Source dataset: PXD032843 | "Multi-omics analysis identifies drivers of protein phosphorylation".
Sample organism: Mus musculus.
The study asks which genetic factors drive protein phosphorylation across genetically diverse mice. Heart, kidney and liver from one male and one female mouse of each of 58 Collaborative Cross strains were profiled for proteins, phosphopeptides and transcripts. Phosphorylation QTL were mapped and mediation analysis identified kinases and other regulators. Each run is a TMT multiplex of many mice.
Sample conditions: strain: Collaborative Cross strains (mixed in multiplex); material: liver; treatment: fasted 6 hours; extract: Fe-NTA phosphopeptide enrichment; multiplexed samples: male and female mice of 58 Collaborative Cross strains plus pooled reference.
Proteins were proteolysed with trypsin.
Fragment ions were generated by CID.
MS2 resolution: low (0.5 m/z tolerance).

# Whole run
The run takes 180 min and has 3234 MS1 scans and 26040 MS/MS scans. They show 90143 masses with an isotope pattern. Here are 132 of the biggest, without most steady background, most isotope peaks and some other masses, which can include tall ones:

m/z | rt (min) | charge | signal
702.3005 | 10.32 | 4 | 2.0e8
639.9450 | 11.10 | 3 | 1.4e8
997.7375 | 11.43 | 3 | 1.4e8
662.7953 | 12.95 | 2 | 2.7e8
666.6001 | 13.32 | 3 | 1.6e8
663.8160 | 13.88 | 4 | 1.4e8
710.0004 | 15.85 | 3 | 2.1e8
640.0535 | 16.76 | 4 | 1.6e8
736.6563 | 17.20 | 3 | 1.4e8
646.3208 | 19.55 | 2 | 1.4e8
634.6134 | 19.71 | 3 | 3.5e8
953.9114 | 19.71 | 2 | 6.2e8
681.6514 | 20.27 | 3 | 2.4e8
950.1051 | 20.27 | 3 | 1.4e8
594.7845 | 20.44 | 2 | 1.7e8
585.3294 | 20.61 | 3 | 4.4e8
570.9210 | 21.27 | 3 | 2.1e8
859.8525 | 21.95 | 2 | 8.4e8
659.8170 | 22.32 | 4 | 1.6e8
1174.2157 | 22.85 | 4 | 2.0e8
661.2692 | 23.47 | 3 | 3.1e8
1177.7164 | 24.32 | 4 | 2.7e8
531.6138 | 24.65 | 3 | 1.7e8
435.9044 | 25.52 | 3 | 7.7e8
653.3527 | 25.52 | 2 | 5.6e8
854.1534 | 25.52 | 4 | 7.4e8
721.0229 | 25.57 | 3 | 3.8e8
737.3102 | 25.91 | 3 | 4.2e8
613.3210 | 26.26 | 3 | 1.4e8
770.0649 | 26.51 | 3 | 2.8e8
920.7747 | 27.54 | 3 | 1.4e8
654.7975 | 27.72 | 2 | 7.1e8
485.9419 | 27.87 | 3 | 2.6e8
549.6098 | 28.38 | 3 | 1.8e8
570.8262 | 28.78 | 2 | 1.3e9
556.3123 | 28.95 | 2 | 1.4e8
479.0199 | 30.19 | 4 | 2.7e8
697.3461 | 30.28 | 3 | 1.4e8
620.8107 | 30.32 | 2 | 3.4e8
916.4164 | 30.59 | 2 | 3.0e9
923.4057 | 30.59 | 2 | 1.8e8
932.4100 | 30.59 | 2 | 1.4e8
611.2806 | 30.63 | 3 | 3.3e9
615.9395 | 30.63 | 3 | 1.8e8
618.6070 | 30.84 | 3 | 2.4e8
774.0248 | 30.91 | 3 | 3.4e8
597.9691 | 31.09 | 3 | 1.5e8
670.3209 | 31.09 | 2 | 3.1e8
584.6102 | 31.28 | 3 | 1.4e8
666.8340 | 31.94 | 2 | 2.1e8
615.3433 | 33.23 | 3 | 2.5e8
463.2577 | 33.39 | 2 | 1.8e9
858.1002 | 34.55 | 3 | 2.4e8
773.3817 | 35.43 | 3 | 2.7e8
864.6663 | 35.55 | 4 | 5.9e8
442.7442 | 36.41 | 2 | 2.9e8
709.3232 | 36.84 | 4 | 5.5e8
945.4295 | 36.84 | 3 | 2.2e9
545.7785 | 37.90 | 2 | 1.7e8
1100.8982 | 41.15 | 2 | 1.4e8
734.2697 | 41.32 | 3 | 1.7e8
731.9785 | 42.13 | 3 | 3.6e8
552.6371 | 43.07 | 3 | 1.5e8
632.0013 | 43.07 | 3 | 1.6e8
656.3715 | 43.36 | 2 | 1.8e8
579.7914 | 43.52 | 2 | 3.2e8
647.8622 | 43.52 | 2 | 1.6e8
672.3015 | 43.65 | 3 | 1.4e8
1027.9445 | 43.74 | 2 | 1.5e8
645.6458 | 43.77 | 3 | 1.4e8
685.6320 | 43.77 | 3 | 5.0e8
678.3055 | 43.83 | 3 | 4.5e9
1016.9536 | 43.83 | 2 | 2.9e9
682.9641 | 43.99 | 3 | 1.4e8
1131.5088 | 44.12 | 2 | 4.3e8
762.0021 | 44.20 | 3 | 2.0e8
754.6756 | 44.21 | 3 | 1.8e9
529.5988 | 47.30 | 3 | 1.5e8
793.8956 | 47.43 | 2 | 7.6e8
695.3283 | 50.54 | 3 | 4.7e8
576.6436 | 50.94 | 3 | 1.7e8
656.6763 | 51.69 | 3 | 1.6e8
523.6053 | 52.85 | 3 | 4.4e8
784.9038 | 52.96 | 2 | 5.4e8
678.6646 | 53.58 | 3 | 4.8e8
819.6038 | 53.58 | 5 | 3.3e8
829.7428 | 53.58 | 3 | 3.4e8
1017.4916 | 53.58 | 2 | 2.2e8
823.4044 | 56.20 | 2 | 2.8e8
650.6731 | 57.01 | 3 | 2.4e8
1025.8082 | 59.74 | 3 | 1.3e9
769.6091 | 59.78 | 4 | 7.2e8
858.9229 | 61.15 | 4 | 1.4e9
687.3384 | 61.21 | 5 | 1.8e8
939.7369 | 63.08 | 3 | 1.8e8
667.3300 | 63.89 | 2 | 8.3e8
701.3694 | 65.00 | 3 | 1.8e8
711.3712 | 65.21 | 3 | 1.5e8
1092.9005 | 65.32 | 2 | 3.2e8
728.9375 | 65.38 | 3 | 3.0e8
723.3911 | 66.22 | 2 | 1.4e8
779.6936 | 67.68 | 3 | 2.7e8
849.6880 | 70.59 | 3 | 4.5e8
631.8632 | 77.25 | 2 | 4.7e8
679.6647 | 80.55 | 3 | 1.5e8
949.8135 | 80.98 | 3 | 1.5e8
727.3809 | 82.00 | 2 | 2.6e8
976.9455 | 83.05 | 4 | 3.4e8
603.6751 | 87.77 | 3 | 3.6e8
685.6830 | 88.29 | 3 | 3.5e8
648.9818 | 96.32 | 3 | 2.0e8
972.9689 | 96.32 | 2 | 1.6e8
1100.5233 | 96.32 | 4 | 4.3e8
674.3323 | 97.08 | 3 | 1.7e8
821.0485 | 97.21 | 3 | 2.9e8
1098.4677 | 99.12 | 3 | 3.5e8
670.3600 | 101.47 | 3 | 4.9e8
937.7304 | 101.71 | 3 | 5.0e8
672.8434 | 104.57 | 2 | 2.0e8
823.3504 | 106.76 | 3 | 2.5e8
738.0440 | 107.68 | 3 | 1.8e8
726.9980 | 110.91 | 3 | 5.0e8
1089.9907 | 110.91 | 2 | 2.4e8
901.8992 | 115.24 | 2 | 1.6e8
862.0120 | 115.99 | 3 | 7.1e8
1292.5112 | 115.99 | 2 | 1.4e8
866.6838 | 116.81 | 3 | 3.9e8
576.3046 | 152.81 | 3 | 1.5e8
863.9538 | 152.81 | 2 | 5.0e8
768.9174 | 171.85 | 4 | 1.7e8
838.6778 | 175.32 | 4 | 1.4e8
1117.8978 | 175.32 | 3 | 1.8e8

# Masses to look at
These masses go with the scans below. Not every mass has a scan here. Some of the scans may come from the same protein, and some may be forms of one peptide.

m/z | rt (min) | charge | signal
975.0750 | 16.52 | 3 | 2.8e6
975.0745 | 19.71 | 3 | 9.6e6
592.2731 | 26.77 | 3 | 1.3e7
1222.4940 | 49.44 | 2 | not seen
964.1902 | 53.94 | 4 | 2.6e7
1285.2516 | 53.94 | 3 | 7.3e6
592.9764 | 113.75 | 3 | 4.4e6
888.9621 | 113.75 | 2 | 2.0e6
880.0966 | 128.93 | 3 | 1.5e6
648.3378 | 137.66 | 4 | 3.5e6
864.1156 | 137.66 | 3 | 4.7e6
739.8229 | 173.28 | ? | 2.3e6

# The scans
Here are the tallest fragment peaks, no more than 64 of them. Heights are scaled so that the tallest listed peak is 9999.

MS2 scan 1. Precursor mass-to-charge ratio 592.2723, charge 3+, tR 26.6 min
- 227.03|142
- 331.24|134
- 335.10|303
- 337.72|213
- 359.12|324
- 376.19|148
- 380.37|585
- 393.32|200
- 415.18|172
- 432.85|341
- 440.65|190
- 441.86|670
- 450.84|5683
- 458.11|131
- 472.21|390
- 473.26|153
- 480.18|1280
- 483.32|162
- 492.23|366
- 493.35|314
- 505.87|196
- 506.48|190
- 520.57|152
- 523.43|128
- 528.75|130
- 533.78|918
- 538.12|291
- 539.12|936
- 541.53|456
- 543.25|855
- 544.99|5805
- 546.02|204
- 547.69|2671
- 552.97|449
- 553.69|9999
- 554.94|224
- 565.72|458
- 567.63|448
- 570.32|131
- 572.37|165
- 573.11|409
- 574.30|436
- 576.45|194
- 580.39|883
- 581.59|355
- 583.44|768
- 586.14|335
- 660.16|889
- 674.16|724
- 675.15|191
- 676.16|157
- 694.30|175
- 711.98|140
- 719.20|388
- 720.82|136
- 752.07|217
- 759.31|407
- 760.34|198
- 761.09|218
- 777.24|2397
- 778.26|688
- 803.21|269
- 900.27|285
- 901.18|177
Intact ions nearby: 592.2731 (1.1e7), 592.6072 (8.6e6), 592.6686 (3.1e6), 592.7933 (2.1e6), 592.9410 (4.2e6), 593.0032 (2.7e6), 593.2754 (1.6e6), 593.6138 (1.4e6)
Peaks accounted for: 335.10 [y(2)] | 450.84 [y(7)(2+)] | 472.21 [y(3)] | 473.26 [y(3)+i] | 492.23 [y(8)-98(2+)] | 573.11 [y(4)] | 674.16 [y(5)] | 675.15 [y(5)+i] | 752.07 [b(11)-98(2+)] | 777.24 [b(5)-98] | 778.26 [b(5)-98+i] | 803.21 [y(6)] | 900.27 [y(7)] | 901.18 [y(7)+i]
Leading candidate: [+229.1629]-YLSTT[+79.9663]PETTHC[+57.0215]R
Conf.: confident

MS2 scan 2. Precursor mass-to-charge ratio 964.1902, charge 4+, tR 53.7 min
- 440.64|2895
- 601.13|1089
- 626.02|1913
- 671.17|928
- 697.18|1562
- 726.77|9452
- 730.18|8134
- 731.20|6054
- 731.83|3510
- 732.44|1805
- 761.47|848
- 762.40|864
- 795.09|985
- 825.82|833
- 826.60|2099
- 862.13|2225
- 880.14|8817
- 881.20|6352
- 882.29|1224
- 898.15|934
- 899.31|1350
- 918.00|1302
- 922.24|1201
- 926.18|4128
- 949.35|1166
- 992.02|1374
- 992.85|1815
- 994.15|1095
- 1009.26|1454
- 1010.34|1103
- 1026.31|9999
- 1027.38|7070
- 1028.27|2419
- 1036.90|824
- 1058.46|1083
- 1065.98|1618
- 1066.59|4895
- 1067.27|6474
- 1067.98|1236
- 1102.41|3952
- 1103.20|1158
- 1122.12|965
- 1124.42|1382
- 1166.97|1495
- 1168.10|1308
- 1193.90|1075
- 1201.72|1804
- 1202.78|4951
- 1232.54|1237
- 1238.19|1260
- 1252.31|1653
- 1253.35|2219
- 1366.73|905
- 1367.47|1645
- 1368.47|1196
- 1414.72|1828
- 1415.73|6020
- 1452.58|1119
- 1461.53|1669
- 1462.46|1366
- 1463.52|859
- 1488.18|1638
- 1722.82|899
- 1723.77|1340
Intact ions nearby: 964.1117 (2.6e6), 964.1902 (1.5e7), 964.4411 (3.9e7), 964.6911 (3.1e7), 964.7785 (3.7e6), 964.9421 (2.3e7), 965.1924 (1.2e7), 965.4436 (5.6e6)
Peaks accounted for: 440.64 [y(8)(2+)] | 601.13 [b(4)] | 730.18 [b(5)] | 862.13 [y(8)-18 or b(15)(2+)] | 880.14 [y(8)] | 881.20 [y(8)+i] | 898.15 [b(7)] | 918.00 [y(17)(2+)] | 1009.26 [y(9)] | 1026.31 [b(8)] | 1027.38 [b(8)+i] | 1066.59 [y(20)(2+)] | 1102.41 [y(21)(2+)] | 1122.12 [y(10)] | 1166.97 [y(22)(2+)] | 1201.72 [y(23)(2+)] | 1252.31 [b(10)] | 1366.73 [b(25)(2+)] | 1414.72 [y(27)(2+)] | 1461.53 [y(13)] | 1462.46 [y(13)+i] | 1722.82 [b(15)]
Leading candidate: [+229.1629]-DGQAEPAQPEQAAEAPAESSAQPNQLEPGASS[+79.9663]PER
Conf.: leaning
Close rivals: [+229.1629]-DGQAEPAQPEQAAEAPAESSAQPNQLEPGAS[+79.9663]SPER (doubtful)
Positional isomers that this scan does not fully resolve.

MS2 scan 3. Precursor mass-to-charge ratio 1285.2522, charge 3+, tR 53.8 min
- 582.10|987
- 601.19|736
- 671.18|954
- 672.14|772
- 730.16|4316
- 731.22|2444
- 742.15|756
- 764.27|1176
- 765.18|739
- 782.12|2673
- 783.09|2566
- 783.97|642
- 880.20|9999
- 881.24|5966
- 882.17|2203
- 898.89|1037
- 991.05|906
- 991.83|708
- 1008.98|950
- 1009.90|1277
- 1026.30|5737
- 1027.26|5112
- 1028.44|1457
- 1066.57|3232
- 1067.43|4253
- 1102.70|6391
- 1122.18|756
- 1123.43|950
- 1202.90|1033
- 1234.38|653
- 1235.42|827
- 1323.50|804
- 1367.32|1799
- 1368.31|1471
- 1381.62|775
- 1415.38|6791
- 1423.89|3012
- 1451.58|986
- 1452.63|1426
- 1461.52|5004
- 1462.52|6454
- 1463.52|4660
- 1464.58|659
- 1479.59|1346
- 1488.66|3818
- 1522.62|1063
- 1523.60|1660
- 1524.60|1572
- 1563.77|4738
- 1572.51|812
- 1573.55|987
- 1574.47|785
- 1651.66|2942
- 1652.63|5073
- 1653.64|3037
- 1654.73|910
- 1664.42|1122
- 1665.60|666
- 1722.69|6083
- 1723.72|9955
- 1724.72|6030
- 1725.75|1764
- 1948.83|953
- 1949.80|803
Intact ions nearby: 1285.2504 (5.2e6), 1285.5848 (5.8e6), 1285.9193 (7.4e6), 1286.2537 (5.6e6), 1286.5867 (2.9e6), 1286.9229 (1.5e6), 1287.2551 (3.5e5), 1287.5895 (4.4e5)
Peaks accounted for: 601.19 [b(4)] | 730.16 [b(5)] | 731.22 [b(5)+i] | 782.12 [y(8)-98 or y(15)-98(2+)] | 880.20 [y(8)] | 881.24 [y(8)+i] | 1008.98 [y(19)-18(2+)] | 1026.30 [b(8)] | 1066.57 [y(20)(2+)] | 1122.18 [y(10)] | 1123.43 [b(9)] | 1234.38 [b(10)-18] | 1235.42 [b(10)-17] | 1451.58 [b(12)] | 1461.52 [y(13)] | 1522.62 [b(13)] | 1572.51 [y(14)-17] | 1573.55 [y(14)-17+i] | 1651.66 [b(14)] | 1722.69 [b(15)]
Leading candidate: [+229.1629]-DGQAEPAQPEQAAEAPAESSAQPNQLEPGASS[+79.9663]PER
Conf.: leaning
Close rivals: [+229.1629]-DGQAEPAQPEQAAEAPAESSAQPNQLEPGAS[+79.9663]SPER (doubtful)
Positional isomers that this scan does not fully resolve.

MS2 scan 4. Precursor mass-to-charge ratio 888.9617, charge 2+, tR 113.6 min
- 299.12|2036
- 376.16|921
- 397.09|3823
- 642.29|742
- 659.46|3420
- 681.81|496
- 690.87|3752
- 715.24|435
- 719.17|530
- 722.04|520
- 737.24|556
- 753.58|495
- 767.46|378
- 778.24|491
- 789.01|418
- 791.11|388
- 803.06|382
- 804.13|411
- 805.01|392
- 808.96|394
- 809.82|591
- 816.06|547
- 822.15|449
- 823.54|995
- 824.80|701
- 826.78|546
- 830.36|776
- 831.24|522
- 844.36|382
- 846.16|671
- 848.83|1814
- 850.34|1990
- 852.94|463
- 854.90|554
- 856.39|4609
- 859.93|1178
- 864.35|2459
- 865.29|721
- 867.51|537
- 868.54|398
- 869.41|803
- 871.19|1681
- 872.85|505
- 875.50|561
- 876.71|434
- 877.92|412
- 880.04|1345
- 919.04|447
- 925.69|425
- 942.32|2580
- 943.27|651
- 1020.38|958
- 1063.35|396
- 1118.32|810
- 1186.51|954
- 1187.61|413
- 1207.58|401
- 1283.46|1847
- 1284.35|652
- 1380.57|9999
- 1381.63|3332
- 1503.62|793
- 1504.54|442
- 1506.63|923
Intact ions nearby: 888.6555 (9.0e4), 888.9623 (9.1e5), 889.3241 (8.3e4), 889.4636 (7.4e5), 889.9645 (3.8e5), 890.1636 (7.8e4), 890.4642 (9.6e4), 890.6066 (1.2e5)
Peaks accounted for: 376.16 [y(1)] | 397.09 [b(1)] | 659.46 [y(3)] | 690.87 [y(10)(2+)] | 737.24 [b(5)-98] | 880.04 [precursor-18(2+)] | 942.32 [y(6)] | 943.27 [y(6)+i] | 1020.38 [b(8)-98] | 1118.32 [b(8)] | 1186.51 [y(8)] | 1187.61 [y(8)+i] | 1283.46 [y(9)] | 1284.35 [y(9)+i] | 1380.57 [y(10)] | 1381.63 [y(10)+i]
Leading candidate: [+229.1629]-S[+79.9663]PPPFPGEPWK[+229.1629]
Conf.: fairly confident

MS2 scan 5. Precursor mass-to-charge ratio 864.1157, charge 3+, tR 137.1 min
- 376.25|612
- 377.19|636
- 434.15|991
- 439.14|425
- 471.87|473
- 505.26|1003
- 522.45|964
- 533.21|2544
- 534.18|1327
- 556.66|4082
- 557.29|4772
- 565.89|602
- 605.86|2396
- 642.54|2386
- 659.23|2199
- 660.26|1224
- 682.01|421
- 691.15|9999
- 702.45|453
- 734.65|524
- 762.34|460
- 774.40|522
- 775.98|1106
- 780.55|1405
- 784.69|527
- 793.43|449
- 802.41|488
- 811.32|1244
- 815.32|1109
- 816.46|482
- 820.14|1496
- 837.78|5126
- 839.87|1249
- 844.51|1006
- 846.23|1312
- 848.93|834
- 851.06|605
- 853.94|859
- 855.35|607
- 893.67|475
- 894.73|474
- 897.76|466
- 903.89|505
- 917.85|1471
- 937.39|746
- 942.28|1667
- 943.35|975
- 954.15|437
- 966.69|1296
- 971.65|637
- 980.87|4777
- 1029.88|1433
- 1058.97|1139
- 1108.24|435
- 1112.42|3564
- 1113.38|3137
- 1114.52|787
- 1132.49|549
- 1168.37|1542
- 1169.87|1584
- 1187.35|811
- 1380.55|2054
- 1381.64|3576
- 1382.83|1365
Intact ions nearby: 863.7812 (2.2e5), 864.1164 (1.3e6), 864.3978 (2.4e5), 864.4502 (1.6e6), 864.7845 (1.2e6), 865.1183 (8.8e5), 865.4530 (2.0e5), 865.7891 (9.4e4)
Against scan 4, this peptide measures about 813.42 Da heavier. Shared peaks include that scan's y(1), y(3), y(6), y(10) and y(10)(2+).
Peaks accounted for: 376.25 [y(1)] | 377.19 [b(1)] | 434.15 [b(2)] | 471.87 [y(6)(2+)] | 505.26 [a(3)] | 522.45 [b(8)(2+)] | 533.21 [b(3)] | 557.29 [b(9)-98(2+)] | 605.86 [b(9)(2+)] | 642.54 [y(9)(2+)] | 659.23 [y(3)] | 660.26 [y(3)+i] | 691.15 [y(10)(2+)] | 702.45 [b(12)-98(2+)] | 774.40 [y(11)(2+)] | 775.98 [b(13)-98(2+)] | 917.85 [b(16)-98(2+)] | 942.28 [y(6)] | 943.35 [y(6)+i] | 966.69 [b(16)(2+)] | 980.87 [y(15)(2+)] | 1029.88 [y(16)(2+) or y(17)-98(2+)] | 1058.97 [b(18)-98(2+)] | 1112.42 [b(9)-98] | 1113.38 [b(9)-98+i] | 1380.55 [y(10)]
Leading candidate: [+229.1629]-FGVPAEGRS[+79.9663]PPPFPGEPWK[+229.1629]
Conf.: confident

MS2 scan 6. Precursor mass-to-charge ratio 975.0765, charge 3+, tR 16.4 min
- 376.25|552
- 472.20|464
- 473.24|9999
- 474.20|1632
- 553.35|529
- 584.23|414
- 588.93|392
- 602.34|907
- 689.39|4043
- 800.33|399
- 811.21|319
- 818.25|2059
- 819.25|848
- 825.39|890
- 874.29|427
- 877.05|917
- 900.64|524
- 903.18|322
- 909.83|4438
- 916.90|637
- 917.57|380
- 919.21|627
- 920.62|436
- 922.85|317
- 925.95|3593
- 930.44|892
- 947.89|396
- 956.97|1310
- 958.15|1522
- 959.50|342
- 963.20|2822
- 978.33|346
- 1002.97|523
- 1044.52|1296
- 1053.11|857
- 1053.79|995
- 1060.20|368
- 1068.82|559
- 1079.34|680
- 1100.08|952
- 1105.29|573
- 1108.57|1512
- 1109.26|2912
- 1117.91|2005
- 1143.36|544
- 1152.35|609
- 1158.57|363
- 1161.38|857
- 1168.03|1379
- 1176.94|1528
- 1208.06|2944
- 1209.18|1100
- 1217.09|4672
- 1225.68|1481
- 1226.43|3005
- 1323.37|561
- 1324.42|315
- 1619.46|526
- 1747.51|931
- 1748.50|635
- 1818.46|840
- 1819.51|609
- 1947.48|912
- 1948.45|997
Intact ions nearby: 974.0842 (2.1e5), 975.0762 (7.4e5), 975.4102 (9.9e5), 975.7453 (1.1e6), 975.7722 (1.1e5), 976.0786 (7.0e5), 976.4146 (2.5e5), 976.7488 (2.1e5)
Peaks accounted for: 376.25 [y(1)] | 473.24 [y(2) or b(2)] | 553.35 [y(8)(2+)] | 584.23 [y(3)-18] | 588.93 [y(9)(2+)] | 602.34 [y(3)] | 689.39 [y(4)] | 818.25 [b(5) or y(5)] | 825.39 [b(12)-98(2+)] | 909.83 [b(13)(2+)] | 919.21 [y(6)] | 922.85 [y(14)(2+)] | 959.50 [y(7)-17] | 978.33 [b(6)] | 1002.97 [b(15)(2+)] | 1044.52 [b(16)-18(2+) or y(16)-18(2+)] | 1053.11 [b(16)(2+) or y(16)(2+)] | 1079.34 [b(7)] | 1105.29 [y(8)] | 1117.91 [y(17)(2+) or b(17)(2+)] | 1152.35 [b(18)-18(2+)] | 1158.57 [y(9)-18] | 1161.38 [b(18)(2+)] | 1176.94 [b(19)-98(2+) or y(19)-98(2+)] | 1217.09 [b(19)-18(2+) or y(19)-18(2+)] | 1226.43 [y(19)(2+) or b(19)(2+)] | 1323.37 [b(9)] | 1324.42 [b(9)+i] | 1619.46 [b(11)] | 1747.51 [b(12)] | 1748.50 [b(12)+i] | 1818.46 [b(13)] | 1819.51 [b(13)+i] | 1947.48 [b(14)] | 1948.45 [b(14)+i]
Leading candidate: [+229.1629]-NESEEC[+57.0215]TEDT[+79.9663]DQAEGTESEPK[+229.1629]
Conf.: leaning
Close rivals: [+229.1629]-NES[+79.9663]EEC[+57.0215]TEDTDQAEGTESEPK[+229.1629] (doubtful)
Positional isomers that this scan does not fully resolve.

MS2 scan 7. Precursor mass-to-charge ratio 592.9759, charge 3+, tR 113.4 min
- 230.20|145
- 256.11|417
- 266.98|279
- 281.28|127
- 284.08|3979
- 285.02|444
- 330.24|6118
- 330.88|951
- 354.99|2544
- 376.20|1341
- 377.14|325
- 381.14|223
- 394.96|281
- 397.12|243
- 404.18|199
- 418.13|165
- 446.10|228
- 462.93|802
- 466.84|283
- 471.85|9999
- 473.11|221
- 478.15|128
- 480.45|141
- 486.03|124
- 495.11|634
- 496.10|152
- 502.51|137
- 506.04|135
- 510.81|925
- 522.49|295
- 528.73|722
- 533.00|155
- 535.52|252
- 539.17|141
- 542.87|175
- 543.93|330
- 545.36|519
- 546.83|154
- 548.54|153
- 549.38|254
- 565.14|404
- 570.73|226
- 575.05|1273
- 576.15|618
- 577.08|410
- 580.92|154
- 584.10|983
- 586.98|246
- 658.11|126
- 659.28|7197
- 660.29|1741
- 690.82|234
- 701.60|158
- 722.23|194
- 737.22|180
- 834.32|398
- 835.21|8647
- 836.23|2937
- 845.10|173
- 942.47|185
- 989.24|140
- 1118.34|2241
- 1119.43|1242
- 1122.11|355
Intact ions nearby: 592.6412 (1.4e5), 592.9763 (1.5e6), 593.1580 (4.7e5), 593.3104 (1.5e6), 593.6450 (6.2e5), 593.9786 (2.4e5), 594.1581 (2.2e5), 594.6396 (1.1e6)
Same neutral mass as scan 4, in a different charge state and at about the same time. Recurring here: scan 4's b(1), b(8), y(1), y(3) and y(10)(2+).
Peaks accounted for: 330.24 [y(3)(2+)] | 376.20 [y(1)] | 377.14 [y(1)+i] | 397.12 [b(1)] | 446.10 [b(7)-98(2+)] | 462.93 [y(6)-18(2+)] | 466.84 [b(6)(2+)] | 471.85 [y(6)(2+)] | 495.11 [b(7)(2+)] | 510.81 [b(8)-98(2+)] | 586.98 [precursor-18(3+)] | 659.28 [y(3)] | 660.29 [y(3)+i] | 690.82 [y(10)(2+)] | 737.22 [b(5)-98] | 834.32 [b(6)-98] | 835.21 [b(5)] | 836.23 [b(5)+i] | 1118.34 [b(8)] | 1119.43 [b(8)+i]
Leading candidate: [+229.1629]-S[+79.9663]PPPFPGEPWK[+229.1629]
Conf.: confident

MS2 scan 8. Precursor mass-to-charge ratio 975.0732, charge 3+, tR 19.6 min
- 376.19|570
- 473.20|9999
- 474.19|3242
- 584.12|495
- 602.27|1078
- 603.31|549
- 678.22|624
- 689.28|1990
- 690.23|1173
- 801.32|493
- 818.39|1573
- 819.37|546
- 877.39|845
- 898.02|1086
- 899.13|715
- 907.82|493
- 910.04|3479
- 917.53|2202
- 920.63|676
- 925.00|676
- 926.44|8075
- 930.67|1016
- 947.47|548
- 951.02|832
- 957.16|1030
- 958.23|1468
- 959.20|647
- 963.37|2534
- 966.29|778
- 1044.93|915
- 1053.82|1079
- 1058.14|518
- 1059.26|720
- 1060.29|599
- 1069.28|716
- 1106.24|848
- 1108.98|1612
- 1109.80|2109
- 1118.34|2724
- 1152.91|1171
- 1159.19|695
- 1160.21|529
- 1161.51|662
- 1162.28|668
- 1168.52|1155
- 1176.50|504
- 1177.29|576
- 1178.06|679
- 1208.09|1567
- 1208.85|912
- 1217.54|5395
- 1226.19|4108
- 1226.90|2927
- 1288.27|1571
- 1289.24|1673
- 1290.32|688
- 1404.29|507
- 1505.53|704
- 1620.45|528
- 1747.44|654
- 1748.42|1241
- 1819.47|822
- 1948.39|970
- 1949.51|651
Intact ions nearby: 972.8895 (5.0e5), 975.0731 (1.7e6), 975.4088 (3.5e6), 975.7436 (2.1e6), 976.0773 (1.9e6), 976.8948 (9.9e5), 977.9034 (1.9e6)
Peaks accounted for: 376.19 [y(1)] | 473.20 [y(2) or b(2)] | 584.12 [y(3)-18] | 602.27 [y(3)] | 603.31 [y(3)+i] | 689.28 [y(4)] | 690.23 [y(4)+i] | 818.39 [y(5) or y(13)(2+)] | 898.02 [b(5)] | 899.13 [b(5)+i] | 910.04 [b(13)(2+)] | 1053.82 [b(16)(2+)] | 1058.14 [b(6)] | 1108.98 [b(17)-18(2+)] | 1118.34 [b(17)(2+)] | 1152.91 [b(18)-18(2+) or b(18)-17(2+)] | 1159.19 [b(7)] | 1160.21 [b(7)+i] | 1161.51 [b(18)(2+)] | 1176.50 [y(9)] | 1226.19 [y(19)(2+) or b(19)(2+)] | 1288.27 [b(8)] | 1747.44 [b(12)]
Leading candidate: [+229.1629]-NES[+79.9663]EEC[+57.0215]TEDTDQAEGTESEPK[+229.1629]
Conf.: fairly confident

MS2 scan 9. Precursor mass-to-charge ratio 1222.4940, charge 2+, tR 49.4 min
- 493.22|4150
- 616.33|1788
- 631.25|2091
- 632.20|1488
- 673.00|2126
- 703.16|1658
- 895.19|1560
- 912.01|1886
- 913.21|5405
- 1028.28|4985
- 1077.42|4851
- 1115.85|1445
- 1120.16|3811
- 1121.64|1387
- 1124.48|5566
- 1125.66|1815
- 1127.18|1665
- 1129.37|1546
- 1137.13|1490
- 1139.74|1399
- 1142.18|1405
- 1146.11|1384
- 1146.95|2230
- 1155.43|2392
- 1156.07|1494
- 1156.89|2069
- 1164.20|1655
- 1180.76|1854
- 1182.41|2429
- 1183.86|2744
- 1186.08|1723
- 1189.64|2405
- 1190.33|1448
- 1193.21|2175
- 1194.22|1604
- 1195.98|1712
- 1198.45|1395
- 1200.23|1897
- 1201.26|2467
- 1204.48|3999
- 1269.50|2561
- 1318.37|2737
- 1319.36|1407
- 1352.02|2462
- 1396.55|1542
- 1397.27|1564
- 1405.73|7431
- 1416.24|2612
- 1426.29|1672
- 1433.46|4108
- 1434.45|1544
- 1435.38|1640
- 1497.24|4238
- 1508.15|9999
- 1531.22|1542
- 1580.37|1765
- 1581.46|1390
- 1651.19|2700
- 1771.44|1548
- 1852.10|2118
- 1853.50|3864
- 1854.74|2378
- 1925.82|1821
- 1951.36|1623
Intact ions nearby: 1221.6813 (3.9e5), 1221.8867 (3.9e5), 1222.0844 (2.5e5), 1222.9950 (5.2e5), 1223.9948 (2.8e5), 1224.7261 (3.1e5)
Peaks accounted for: 493.22 [y(5)] | 616.33 [b(4)] | 703.16 [b(5)] | 895.19 [y(9)-18] | 913.21 [y(9)] | 1028.28 [y(10)] | 1077.42 [b(9)] | 1182.41 [y(12)-18] | 1200.23 [y(12)] | 1269.50 [y(13)-98] | 1318.37 [b(12)-98] | 1319.36 [b(12)-98+i] | 1416.24 [b(12)] | 1433.46 [b(13)-98] | 1434.45 [b(13)-98+i] | 1580.37 [b(14)-98] | 1581.46 [b(14)-98+i] | 1853.50 [b(17)-98]
Leading candidate: [+229.1629]-ESVASMGADS[+79.9663]GDDFASDGSSSR
Conf.: fairly confident
Close rivals: [+229.1629]-ESVAS[+79.9663]MGADSGDDFASDGSSSR (doubtful)
Positional isomers that this scan does not fully resolve.

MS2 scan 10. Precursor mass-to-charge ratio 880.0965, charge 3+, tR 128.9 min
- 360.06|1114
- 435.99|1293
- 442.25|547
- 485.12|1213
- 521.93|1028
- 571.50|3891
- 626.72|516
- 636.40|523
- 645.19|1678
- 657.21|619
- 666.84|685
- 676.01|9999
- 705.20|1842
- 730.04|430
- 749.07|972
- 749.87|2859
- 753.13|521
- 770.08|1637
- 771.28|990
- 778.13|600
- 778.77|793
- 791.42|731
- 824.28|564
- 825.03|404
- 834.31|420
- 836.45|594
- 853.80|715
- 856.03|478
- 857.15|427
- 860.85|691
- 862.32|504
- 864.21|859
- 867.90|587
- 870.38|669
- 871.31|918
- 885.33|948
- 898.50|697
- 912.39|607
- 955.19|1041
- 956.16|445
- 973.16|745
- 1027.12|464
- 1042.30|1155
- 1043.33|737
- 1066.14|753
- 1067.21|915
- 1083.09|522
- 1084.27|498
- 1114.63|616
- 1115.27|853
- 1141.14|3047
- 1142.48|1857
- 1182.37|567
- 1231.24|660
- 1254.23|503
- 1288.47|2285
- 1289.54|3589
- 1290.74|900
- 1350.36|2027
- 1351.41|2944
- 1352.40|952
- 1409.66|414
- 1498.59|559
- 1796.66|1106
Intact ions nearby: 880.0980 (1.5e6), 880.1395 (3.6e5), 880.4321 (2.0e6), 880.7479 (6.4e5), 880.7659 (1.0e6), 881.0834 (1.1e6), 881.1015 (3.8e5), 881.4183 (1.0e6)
Peaks accounted for: 435.99 [y(3)-17] | 442.25 [b(2)] | 571.50 [b(9)(2+)] | 626.72 [y(12)-98(2+)] | 657.21 [b(4)] | 676.01 [y(12)(2+)] | 749.07 [y(13)(2+)] | 749.87 [y(14)-98(2+)] | 753.13 [y(6)] | 870.38 [b(6)] | 885.33 [y(17)-98(2+) or y(16)(2+)] | 955.19 [y(8)] | 956.16 [y(8)+i] | 1042.30 [b(8)] | 1043.33 [b(8)+i] | 1066.14 [y(9)-17] | 1083.09 [y(9)] | 1288.47 [b(10)] | 1350.36 [y(12)] | 1498.59 [y(14)-98]
Leading candidate: [+229.1629]-IVSQNVGDVFPGIQDSGQDT[+79.9663]PR
Conf.: tentative
Close rivals: [+229.1629]-IVSQNVGDVFPGIQDS[+79.9663]GQDTPR (tentative)
Positional isomers that this scan does not fully resolve.

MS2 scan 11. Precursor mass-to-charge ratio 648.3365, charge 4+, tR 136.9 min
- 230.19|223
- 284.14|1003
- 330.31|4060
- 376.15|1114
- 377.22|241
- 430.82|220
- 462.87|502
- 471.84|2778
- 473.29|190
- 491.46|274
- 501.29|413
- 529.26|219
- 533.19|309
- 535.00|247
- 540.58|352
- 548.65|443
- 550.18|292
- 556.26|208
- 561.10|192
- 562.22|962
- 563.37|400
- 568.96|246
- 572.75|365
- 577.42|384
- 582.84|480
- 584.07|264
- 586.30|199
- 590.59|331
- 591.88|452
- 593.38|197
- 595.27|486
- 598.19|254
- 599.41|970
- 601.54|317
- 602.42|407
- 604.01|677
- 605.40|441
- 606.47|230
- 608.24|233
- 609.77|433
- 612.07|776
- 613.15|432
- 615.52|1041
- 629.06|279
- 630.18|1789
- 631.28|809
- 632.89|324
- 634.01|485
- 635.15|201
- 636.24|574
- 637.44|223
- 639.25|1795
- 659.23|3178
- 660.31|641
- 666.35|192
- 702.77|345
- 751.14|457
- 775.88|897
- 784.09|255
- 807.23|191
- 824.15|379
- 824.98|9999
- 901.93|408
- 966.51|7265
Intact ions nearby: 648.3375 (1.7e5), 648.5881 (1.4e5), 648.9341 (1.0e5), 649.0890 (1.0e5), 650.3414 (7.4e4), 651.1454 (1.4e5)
The same neutral mass as scan 5, in a different charge state and at about the same time. Recurring here: that scan's b(3), b(16)(2+), y(1), y(3) and y(6)(2+).
Peaks accounted for: 330.31 [y(3)(2+)] | 376.15 [y(1)] | 471.84 [y(6)(2+)] | 533.19 [b(3)] | 562.22 [y(2)] | 563.37 [y(2)+i] | 605.40 [b(10)-98(2+)] | 630.18 [b(4)] | 631.28 [b(4)+i] | 659.23 [y(3)] | 660.31 [y(3)+i] | 775.88 [b(13)-98(2+)] | 824.98 [b(13)(2+)] | 901.93 [b(15)(2+)] | 966.51 [b(16)(2+)]
Leading candidate: [+229.1629]-FGVPAEGRS[+79.9663]PPPFPGEPWK[+229.1629]
Conf.: confident

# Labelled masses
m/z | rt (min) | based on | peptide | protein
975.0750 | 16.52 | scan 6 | [+229.1629]-NESEEC[+57.0215]TEDT[+79.9663]DQAEGTESEPK[+229.1629] (site uncertain) | Zbtb20
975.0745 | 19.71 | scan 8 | [+229.1629]-NES[+79.9663]EEC[+57.0215]TEDTDQAEGTESEPK[+229.1629] | Zbtb20
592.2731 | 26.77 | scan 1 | [+229.1629]-YLSTT[+79.9663]PETTHC[+57.0215]R | Zbtb20
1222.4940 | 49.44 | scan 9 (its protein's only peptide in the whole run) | [+229.1629]-ESVASMGADS[+79.9663]GDDFASDGSSSR (site uncertain) | Golga1 (rests on one peptide)
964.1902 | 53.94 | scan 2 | [+229.1629]-DGQAEPAQPEQAAEAPAESSAQPNQLEPGASS[+79.9663]PER (site uncertain) | Zbtb20
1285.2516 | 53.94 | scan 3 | [+229.1629]-DGQAEPAQPEQAAEAPAESSAQPNQLEPGASS[+79.9663]PER (site uncertain) | Zbtb20
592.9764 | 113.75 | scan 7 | [+229.1629]-S[+79.9663]PPPFPGEPWK[+229.1629] | Hspb8
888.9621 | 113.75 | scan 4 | [+229.1629]-S[+79.9663]PPPFPGEPWK[+229.1629] | Hspb8
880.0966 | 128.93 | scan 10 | [+229.1629]-IVSQNVGDVFPGIQDSGQDT[+79.9663]PR (site uncertain) | Zbtb20
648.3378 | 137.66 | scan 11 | [+229.1629]-FGVPAEGRS[+79.9663]PPPFPGEPWK[+229.1629] | Hspb8
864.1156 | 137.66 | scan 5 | [+229.1629]-FGVPAEGRS[+79.9663]PPPFPGEPWK[+229.1629] | Hspb8
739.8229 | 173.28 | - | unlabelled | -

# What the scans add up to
- Scans 1, 2, 3, 6, 8 and 10: 4 peptides of Zinc finger and BTB domain-containing protein 20 (Zbtb20, Q8K0L9). These scans cover residues 192-213, 301-312, 351-371 and 401-435 of its 741 residues.
- Scans 4, 5, 7 and 11: 2 peptides of Heat shock protein beta-8 (Hspb8, Q9JK92). These scans cover residues 79-97 of its 196 residues.